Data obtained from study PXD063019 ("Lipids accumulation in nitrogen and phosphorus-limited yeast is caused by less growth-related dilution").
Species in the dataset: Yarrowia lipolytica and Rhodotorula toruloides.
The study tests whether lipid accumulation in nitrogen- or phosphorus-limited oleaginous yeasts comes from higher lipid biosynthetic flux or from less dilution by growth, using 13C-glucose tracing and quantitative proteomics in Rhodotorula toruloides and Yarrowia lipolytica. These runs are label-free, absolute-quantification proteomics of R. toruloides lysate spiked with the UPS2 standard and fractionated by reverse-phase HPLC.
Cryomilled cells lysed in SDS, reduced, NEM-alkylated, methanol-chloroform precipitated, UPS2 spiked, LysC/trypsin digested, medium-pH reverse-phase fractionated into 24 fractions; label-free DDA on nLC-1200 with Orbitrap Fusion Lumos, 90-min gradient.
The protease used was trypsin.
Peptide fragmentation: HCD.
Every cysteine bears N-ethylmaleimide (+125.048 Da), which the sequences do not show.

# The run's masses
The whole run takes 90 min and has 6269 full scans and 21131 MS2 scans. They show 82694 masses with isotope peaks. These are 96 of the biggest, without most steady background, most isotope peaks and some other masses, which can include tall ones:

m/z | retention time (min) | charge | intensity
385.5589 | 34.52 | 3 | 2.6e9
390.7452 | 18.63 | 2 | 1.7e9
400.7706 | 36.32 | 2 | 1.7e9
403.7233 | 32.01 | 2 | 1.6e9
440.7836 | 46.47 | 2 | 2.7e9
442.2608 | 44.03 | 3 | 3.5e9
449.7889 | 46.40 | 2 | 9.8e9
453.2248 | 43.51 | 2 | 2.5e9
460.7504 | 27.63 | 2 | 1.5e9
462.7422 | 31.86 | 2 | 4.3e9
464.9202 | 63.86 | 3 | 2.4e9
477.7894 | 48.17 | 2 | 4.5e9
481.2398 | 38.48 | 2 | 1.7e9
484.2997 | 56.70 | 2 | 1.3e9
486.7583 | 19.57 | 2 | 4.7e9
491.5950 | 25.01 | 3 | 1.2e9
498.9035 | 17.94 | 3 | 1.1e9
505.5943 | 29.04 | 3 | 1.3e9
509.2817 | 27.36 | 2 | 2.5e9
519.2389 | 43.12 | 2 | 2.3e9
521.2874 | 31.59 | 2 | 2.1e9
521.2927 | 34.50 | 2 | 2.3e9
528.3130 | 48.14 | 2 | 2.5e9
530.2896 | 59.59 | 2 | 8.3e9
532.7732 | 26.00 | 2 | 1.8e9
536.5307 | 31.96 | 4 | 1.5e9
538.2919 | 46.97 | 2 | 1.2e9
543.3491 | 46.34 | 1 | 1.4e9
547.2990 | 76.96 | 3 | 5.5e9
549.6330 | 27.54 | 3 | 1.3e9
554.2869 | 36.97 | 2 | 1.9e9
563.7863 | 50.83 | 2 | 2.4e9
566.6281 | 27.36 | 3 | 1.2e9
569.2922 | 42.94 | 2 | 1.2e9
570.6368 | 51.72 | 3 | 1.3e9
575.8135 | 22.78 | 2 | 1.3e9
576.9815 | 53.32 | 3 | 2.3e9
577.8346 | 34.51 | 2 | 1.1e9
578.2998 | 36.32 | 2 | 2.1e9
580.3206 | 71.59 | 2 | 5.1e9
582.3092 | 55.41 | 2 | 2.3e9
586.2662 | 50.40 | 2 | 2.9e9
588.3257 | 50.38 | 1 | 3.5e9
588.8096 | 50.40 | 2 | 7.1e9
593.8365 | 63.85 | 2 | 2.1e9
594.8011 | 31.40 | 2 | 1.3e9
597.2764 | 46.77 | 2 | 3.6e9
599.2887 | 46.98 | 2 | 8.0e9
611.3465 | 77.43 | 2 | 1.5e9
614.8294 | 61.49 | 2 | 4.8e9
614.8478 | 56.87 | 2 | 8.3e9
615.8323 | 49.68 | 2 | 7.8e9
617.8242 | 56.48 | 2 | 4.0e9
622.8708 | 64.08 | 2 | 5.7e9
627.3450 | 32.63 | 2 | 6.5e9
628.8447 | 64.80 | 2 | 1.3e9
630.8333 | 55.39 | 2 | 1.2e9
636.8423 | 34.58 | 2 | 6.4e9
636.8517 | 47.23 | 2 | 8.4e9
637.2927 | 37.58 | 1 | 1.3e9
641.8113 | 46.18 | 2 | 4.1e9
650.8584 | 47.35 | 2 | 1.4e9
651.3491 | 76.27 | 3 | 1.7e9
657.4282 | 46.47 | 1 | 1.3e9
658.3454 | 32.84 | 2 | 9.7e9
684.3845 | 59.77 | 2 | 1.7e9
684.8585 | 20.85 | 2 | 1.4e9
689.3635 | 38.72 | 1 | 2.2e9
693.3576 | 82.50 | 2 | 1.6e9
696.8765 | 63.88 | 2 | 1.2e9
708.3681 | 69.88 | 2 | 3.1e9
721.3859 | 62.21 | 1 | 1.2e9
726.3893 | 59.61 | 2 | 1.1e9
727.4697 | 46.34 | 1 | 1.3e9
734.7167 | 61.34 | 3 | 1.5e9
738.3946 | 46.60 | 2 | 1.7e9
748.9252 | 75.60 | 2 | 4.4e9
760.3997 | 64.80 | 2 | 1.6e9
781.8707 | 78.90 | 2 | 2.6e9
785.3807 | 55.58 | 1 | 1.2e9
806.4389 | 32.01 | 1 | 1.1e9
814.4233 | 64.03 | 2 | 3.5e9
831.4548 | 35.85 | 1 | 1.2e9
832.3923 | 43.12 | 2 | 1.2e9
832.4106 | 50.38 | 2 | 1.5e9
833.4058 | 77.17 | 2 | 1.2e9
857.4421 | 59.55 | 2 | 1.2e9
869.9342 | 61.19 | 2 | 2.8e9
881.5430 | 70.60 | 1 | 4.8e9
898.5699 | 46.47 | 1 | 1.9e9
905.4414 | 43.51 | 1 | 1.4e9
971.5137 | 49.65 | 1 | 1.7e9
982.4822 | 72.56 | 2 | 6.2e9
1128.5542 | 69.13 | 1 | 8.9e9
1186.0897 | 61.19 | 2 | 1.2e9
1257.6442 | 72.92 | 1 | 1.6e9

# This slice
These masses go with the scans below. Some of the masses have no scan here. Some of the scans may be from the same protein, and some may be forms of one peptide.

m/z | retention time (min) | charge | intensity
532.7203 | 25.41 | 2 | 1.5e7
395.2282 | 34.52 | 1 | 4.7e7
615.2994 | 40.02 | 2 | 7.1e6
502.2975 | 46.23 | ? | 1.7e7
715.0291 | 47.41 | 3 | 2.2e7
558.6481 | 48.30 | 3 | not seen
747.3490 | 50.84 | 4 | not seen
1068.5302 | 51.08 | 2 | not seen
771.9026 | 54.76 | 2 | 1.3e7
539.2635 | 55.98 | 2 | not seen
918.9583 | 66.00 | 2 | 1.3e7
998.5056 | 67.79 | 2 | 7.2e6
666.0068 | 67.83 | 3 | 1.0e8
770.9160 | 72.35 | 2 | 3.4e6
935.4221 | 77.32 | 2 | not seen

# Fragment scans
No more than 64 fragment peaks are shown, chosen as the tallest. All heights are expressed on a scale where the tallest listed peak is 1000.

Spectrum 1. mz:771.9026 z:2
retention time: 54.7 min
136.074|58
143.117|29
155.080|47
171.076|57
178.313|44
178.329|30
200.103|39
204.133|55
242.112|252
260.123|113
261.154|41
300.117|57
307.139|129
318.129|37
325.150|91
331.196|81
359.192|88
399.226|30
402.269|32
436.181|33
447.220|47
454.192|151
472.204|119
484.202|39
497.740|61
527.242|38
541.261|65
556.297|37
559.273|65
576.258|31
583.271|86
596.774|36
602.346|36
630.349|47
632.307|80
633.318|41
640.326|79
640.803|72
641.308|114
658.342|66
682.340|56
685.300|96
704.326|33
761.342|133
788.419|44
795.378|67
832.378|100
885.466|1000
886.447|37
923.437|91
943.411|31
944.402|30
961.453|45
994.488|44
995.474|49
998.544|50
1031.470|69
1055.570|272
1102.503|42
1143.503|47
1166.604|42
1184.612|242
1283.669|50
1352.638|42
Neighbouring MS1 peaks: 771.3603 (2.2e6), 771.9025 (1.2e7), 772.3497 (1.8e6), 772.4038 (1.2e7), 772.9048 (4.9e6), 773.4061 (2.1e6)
Annotated peaks: 155.08 = internal-PG, 171.08 = b2-H2O, 204.13 = y2, 242.11 = b3-H2O, 260.12 = b3, 331.20 = a4, 359.19 = b4, 399.23 = internal-VEGL, 402.27 = y4, 484.20 = internal-PGEAE, 527.24 = b6-H2O, 583.27 = internal-PGEAEV, 602.35 = y6, 640.33 = b7-H2O, 658.34 = b7, 788.42 = y8, 885.47 = y9, 923.44 = b10-H2O, 994.49 = b11-H2O, 998.54 = y10, 1055.57 = y11, 1166.60 = y12-H2O, 1184.61 = y12, 1283.67 = y13
Ranking:
- TSAVEGLPGEAEVVGK [99%]
Protein: Mediator complex subunit 16 C-terminal domain-containing protein (FGENESH: predicted gene_7.519, A0A0K3CHA9)

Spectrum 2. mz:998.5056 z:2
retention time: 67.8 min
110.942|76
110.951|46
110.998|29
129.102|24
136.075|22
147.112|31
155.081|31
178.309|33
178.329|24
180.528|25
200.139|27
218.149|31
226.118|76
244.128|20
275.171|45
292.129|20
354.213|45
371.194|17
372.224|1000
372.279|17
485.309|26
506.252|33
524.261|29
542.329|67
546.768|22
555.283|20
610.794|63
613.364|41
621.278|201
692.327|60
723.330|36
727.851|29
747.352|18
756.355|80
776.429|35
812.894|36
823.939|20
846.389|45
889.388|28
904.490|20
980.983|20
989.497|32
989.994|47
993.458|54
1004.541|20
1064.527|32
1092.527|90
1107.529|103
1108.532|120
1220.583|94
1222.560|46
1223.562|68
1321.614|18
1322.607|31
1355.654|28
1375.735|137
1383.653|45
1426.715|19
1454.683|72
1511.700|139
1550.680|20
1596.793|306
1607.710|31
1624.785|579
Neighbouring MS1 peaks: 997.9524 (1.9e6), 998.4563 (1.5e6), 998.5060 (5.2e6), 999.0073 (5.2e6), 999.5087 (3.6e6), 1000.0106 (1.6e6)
Annotated peaks: 129.10 = y1-H2O, 136.08 = imm(Y), 147.11 = y1, 155.08 = internal-PG, 200.14 = y2-H2O, 218.15 = y2, 226.12 = internal-PGA, 275.17 = y3, 292.13 = internal-QY, 354.21 = y4-H2O, 372.22 = y4, 485.31 = y5, 506.25 = b3, 542.33 = y6, 546.77 = b9^2, 610.79 = b10^2, 613.36 = y7, 621.28 = b4, 692.33 = b11^2, 727.85 = b12^2, 747.35 = b13-H2O^2, 756.36 = b13^2, 776.43 = y8, 812.89 = b14^2, 823.94 = y16^2, 846.39 = b7, 904.49 = y9, 989.50 = prec-H2O^2, 989.99 = prec-NH3^2, 993.46 = b8, 1064.53 = a9, 1092.53 = b9, 1220.58 = b10, 1355.65 = a11, 1375.74 = y14, 1383.65 = b11, 1454.68 = b12, 1511.70 = b13, 1596.79 = a14, 1624.79 = b14
Ranking:
- YWRDPGAFVQYAGIPGAK [99%]
Protein: Amino acid transporter (FGENESH: predicted gene_11.325, A0A0K3CLZ8)

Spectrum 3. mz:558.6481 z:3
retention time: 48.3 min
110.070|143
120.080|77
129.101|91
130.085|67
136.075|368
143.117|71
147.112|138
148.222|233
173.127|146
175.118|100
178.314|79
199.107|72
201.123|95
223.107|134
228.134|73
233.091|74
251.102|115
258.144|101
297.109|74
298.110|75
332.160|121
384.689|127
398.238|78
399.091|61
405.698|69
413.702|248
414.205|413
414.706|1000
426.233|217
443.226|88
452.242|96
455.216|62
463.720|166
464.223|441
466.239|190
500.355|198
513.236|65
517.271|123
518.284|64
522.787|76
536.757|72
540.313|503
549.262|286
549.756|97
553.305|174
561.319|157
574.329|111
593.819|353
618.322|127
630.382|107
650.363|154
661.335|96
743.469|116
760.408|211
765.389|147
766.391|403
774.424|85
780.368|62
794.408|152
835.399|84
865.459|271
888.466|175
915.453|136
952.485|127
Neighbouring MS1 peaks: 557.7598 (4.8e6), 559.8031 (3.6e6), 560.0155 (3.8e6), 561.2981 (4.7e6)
Annotated peaks: 110.07 = imm(H), 129.10 = y1-H2O, 130.09 = y1-NH3, 147.11 = y1, 258.14 = y2-H2O, 466.24 = b9^2, 522.79 = b10^2, 553.31 = b5, 561.32 = y11^2, 593.82 = b12^2, 630.38 = y6, 650.36 = b6, 743.47 = y7, 794.41 = b8
Ranking:
- GRLPEPGSHLAAIVEK [90%]
Protein: Histone-lysine N-methyltransferase, H3 lysine-4 specific (FGENESH: predicted gene_12.235, A0A0K3CKM4)

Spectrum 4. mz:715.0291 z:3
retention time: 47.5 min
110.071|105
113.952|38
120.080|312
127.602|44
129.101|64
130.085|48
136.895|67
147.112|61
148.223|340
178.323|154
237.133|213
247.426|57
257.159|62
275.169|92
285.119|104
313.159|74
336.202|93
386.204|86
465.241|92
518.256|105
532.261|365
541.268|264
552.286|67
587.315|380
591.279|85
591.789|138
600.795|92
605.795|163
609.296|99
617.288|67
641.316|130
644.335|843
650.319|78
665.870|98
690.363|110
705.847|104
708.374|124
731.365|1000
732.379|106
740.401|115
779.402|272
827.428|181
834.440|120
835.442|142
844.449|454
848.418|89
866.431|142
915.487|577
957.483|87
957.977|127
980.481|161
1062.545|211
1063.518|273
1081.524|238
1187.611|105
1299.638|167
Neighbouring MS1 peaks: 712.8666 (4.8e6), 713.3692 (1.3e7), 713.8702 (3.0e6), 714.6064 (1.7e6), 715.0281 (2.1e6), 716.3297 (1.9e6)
Annotated peaks: 110.07 = imm(H), 120.08 = imm(F), 129.10 = y1-H2O, 130.09 = y1-NH3, 147.11 = y1, 237.13 = b2, 257.16 = y2-H2O, 275.17 = y2, 336.20 = b3, 386.20 = y3-NH3, 465.24 = b4, 532.26 = b11-H2O^2, 541.27 = b11^2, 587.32 = y5, 591.28 = b6-H2O, 605.80 = b12-H2O^2, 609.30 = b6, 641.32 = b13-H2O^2, 644.34 = y6, 650.32 = b13^2, 690.36 = b7-H2O, 708.37 = b7, 731.37 = y7, 779.40 = b8, 827.43 = b17^2, 844.45 = y8, 848.42 = b9-H2O, 866.43 = b9, 915.49 = y9, 980.48 = b10, 1062.55 = y10, 1063.52 = b11-H2O, 1081.52 = b11, 1299.64 = b13
Ranking:
- VHVEGSVASNTFAISGPSQQK [99%]
Protein: Nascent polypeptide-associated complex subunit beta (EGD1, Q6C2F3, Yarrowia lipolytica)

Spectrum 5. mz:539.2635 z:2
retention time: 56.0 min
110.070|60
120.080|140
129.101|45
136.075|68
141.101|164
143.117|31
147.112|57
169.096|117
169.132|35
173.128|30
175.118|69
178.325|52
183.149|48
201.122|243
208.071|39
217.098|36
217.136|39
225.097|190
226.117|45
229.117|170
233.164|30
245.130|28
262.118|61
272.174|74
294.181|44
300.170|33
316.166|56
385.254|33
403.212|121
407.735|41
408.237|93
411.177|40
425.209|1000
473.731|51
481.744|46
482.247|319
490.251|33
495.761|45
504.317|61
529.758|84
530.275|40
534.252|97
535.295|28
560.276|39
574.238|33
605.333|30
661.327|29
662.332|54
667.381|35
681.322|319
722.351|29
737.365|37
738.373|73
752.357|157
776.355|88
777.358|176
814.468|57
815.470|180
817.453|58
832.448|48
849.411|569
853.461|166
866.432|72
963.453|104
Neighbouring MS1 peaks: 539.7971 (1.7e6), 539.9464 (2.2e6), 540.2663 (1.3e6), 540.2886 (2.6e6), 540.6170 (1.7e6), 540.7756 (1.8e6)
Annotated peaks: 120.08 = imm(F), 141.10 = internal-PA-CO, 169.10 = internal-PA, 175.12 = y1, 201.12 = a2, 229.12 = b2, 316.17 = internal-PAF, 403.21 = y3, 425.21 = y7^2, 534.25 = y4, 681.32 = y5, 752.36 = y6, 849.41 = y7
Ranking:
- VEPAFMPMR [95%]
Protein: FGENESH: predicted gene_12.56 protein (FGENESH: predicted gene_12.56, A0A0K3CNI9)

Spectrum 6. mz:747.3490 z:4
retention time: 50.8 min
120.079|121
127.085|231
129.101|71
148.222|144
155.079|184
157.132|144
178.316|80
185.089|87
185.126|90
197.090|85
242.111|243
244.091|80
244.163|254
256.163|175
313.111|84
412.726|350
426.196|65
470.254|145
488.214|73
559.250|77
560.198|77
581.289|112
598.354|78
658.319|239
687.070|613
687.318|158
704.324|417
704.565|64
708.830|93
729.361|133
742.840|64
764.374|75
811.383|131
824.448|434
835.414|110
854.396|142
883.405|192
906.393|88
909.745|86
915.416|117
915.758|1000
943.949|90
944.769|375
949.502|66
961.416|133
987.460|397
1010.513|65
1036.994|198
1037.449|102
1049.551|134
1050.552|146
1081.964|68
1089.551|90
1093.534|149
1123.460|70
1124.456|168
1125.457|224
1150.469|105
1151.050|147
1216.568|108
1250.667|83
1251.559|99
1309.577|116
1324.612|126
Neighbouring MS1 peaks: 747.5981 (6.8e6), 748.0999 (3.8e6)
Annotated peaks: 120.08 = imm(F), 127.09 = a2, 129.10 = y1-H2O, 155.08 = b2, 185.09 = internal-PS, 242.11 = b3, 244.16 = y2, 412.73 = y7^2, 426.20 = b5, 470.25 = y4, 560.20 = internal-PSEMD, 581.29 = internal-PEKPE, 598.35 = y5, 687.07 = y25^4, 687.32 = y25^4 iso1, 708.83 = y26^4, 729.36 = y20^3, 742.84 = prec-H2O^4, 811.38 = y22^3, 824.45 = y7, 854.40 = y23^3, 883.41 = y24^3, 906.39 = b18-H2O^2, 915.76 = y25^3, 943.95 = y17^2, 944.77 = y26^3, 987.46 = y18^2, 1010.51 = y9, 1036.99 = y19^2, 1081.96 = b21^2, 1093.53 = y20^2, 1151.05 = y21^2, 1216.57 = y22^2, 1324.61 = y24^2
Ranking:
- GPSPSEMDLVSGSRDEQGFADPEKPEPK [99%]
Protein: Amino acid transporter (FGENESH: predicted gene_11.325, A0A0K3CLZ8)

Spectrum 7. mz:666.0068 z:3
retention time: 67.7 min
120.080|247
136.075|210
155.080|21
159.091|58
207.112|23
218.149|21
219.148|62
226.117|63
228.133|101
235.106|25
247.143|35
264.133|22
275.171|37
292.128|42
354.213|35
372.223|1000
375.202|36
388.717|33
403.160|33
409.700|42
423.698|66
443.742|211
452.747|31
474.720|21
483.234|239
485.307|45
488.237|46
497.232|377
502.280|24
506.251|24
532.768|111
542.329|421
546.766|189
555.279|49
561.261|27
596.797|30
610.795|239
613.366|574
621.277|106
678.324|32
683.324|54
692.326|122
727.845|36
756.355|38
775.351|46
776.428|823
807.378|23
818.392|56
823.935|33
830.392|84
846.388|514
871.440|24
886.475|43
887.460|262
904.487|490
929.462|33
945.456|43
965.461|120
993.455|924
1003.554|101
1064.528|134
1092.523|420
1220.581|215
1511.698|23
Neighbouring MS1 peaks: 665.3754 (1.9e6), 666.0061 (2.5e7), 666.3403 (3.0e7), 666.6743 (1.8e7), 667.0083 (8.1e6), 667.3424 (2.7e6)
Same neutral mass as scan 2, at another charge and at about the same time. Recurring here: that scan's y3, y4, y5, y6, y7, y8, y9 and y16^2.
Annotated peaks: 120.08 = imm(F), 136.08 = imm(Y), 155.08 = internal-PG, 159.09 = imm(W), 207.11 = internal-YA-CO, 218.15 = y2, 219.15 = internal-FV-CO, 226.12 = internal-PGA, 228.13 = internal-VQ, 235.11 = internal-YA, 247.14 = internal-FV, 264.13 = internal-QY-CO, 275.17 = y3, 292.13 = internal-QY, 354.21 = y4-H2O, 372.22 = y4, 375.20 = internal-FVQ, 388.72 = y8^2, 423.70 = b7^2, 452.75 = y9^2, 485.31 = y5, 488.24 = b3-H2O, 497.23 = b8^2, 502.28 = y10^2, 506.25 = b3, 542.33 = y6, 546.77 = b9^2, 610.80 = b10^2, 613.37 = y7, 621.28 = b4, 683.32 = b11-H2O^2, 692.33 = b11^2, 727.85 = b12^2, 756.36 = b13^2, 775.35 = b6, 776.43 = y8, 818.39 = a7, 823.94 = y16^2, 846.39 = b7, 887.46 = y9-NH3, 904.49 = y9, 965.46 = a8, 993.46 = b8, 1003.55 = y10, 1064.53 = a9, 1092.52 = b9, 1220.58 = b10, 1511.70 = b13
Ranking:
- YWRDPGAFVQYAGIPGAK [99%]
Protein: Amino acid transporter (FGENESH: predicted gene_11.325, A0A0K3CLZ8)

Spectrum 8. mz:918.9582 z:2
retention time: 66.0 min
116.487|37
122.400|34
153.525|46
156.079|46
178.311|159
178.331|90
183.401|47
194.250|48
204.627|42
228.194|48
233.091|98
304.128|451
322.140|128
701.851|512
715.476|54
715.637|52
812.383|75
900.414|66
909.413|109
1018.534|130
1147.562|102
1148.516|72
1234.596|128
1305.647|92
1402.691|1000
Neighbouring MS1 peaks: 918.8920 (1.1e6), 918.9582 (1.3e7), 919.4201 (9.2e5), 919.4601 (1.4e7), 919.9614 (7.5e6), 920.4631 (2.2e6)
Annotated peaks: 233.09 = b2-H2O, 304.13 = b3-H2O, 322.14 = b3, 701.85 = y14^2, 1018.53 = y10, 1147.56 = y11, 1234.60 = y12, 1305.65 = y13, 1402.69 = y14
Ranking:
- YSALPASEGGEGFVLSPR [90%]
Protein: BY PROTMAP: gi|472587466|gb|EMS24962.1| C6 transcription factor [Rhodosporidium toruloides NP11] gi|647398515|emb|CDR42531.1| RHTO0S07e00562g1_1 [Rhodosporidium toruloides] (FGENESH: predicted gene_12.21, A0A0K3CNF7)

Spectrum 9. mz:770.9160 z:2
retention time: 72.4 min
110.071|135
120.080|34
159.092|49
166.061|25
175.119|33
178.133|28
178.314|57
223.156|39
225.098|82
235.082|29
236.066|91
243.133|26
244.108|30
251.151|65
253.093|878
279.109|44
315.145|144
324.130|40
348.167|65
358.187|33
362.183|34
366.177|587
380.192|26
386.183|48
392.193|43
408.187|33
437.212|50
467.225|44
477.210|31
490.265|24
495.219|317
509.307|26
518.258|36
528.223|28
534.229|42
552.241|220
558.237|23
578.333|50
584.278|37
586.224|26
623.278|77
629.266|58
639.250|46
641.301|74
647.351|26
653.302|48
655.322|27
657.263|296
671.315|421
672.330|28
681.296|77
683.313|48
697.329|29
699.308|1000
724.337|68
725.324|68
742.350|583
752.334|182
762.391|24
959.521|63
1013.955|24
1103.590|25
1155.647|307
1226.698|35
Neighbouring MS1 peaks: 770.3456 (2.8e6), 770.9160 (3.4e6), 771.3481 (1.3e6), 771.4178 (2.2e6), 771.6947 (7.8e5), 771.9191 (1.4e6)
Annotated peaks: no ion series assigned
Ranking: no confident match

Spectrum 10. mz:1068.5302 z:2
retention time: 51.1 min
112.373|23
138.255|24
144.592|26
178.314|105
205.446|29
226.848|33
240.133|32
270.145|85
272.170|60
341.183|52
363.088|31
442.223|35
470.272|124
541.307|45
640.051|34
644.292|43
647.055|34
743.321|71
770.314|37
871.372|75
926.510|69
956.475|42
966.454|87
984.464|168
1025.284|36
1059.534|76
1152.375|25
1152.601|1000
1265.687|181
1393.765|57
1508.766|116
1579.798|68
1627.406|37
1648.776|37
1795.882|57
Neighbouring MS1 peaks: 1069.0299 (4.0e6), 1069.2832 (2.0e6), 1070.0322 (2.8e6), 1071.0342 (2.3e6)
Annotated peaks: 240.13 = internal-PAA, 270.15 = b3, 272.17 = y2, 341.18 = b4, 442.22 = b5, 470.27 = y4, 541.31 = y5, 743.32 = b8, 871.37 = b9, 926.51 = y10, 966.45 = b10-H2O, 984.46 = b10, 1059.53 = prec-H2O^2, 1152.60 = y12, 1265.69 = y13, 1393.77 = y14, 1508.77 = y15, 1579.80 = y16, 1648.78 = b18-H2O, 1795.88 = y18
Ranking:
- TPAATDADQLPEGGGTLAPTPR [99%]
Protein: FGENESH: predicted gene_12.56 protein (FGENESH: predicted gene_12.56, A0A0K3CNI9)

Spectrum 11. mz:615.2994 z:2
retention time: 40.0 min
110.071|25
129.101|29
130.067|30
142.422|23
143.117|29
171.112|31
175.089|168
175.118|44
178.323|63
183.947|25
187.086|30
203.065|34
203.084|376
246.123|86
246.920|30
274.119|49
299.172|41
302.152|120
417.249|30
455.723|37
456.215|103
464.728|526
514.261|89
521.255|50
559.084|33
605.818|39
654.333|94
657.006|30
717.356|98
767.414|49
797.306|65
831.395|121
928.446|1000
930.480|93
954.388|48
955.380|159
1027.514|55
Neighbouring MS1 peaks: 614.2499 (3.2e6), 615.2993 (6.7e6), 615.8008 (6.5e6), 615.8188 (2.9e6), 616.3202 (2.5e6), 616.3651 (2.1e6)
Annotated peaks: 175.09 = a2, 175.12 = y1, 203.08 = b2, 302.15 = b3, 417.25 = y3, 455.72 = y8-H2O^2, 456.22 = y8-NH3^2, 464.73 = y8^2, 514.26 = y9^2, 717.36 = y6, 831.40 = y7, 928.45 = y8, 1027.51 = y9
Ranking:
- MAVPNGQDLER [99%]
Protein: Histone-lysine N-methyltransferase, H3 lysine-4 specific (FGENESH: predicted gene_12.235, A0A0K3CKM4)
Looks chimeric with: GLQYLVENHR (2+, m/z 614.82): 171.11 = b2, 299.17 = b3, 654.33 = y5, 767.41 = y6, 930.48 = y7

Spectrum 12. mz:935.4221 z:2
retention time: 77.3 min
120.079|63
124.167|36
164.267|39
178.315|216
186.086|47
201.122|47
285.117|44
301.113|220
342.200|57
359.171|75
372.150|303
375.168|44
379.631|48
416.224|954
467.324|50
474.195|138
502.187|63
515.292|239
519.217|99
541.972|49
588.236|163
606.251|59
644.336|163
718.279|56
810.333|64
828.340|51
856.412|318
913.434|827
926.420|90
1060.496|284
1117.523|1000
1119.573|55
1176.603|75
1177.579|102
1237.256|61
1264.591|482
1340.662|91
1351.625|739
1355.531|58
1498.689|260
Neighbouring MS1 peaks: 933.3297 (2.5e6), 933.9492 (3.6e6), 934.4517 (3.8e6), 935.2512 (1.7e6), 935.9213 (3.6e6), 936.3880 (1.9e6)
Annotated peaks: 120.08 = imm(F), 186.09 = internal-AN, 301.11 = b3, 359.17 = internal-GFGP, 372.15 = b4, 416.22 = y4, 502.19 = b5-NH3, 515.29 = y5, 519.22 = b5, 588.24 = b6-H2O, 606.25 = b6, 644.34 = y6, 810.33 = b8, 856.41 = y8, 913.43 = y9, 926.42 = prec-H2O^2, 1060.50 = y10, 1117.52 = y11, 1264.59 = y12, 1351.63 = y13, 1498.69 = y14
Ranking:
- DANAFSFGFGPDEVPSGR [99%]
Protein: Peptidase M48 domain-containing protein (FGENESH: predicted gene_6.456, A0A0K3CFD6)

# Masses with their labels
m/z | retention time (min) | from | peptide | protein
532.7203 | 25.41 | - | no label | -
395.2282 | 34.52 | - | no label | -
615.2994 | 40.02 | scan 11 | MAVPNGQDLER | Histone-lysine N-methyltransferase, H3 lysine-4 specific (A0A0K3CKM4)
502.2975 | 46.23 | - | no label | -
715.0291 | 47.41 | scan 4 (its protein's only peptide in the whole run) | VHVEGSVASNTFAISGPSQQK | EGD1 (rests on one peptide)
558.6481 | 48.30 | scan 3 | GRLPEPGSHLAAIVEK | Histone-lysine N-methyltransferase, H3 lysine-4 specific (A0A0K3CKM4)
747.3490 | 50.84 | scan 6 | GPSPSEMDLVSGSRDEQGFADPEKPEPK | Amino acid transporter (A0A0K3CLZ8)
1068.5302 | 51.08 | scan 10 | TPAATDADQLPEGGGTLAPTPR | FGENESH: predicted gene_12.56 protein (A0A0K3CNI9)
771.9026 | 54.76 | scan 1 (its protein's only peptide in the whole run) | TSAVEGLPGEAEVVGK | Mediator complex subunit 16 C-terminal domain-containing protein (A0A0K3CHA9) (rests on one peptide)
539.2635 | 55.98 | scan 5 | VEPAFMPMR | FGENESH: predicted gene_12.56 protein (A0A0K3CNI9)
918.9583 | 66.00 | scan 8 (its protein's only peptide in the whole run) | YSALPASEGGEGFVLSPR | BY PROTMAP: gi|472587466|gb|EMS24962.1| C6 transcription factor [Rhodosporidium toruloides NP11] gi|647398515|emb|CDR42531.1| RHTO0S07e00562g1_1 [Rhodosporidium toruloides] (A0A0K3CNF7) (rests on one peptide)
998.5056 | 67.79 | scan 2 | YWRDPGAFVQYAGIPGAK | Amino acid transporter (A0A0K3CLZ8)
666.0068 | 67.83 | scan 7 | YWRDPGAFVQYAGIPGAK | Amino acid transporter (A0A0K3CLZ8)
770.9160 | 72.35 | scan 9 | no label | -
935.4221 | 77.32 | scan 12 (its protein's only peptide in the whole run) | DANAFSFGFGPDEVPSGR | Peptidase M48 domain-containing protein (A0A0K3CFD6) (rests on one peptide)

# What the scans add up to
- Scans 2, 6 and 7: 2 peptides of Amino acid transporter (FGENESH: predicted gene_11.325, A0A0K3CLZ8). These scans cover residues 213-230 and 507-534 of its 545 residues.
- Scans 3 and 11: 2 peptides of Histone-lysine N-methyltransferase, H3 lysine-4 specific (FGENESH: predicted gene_12.235, A0A0K3CKM4). These scans cover residues 754-764 and 837-852 of its 1433 residues.
- Scans 5 and 10: 2 peptides of FGENESH: predicted gene_12.56 protein (FGENESH: predicted gene_12.56, A0A0K3CNI9). These scans cover residues 744-752 and 1175-1196 of its 1288 residues.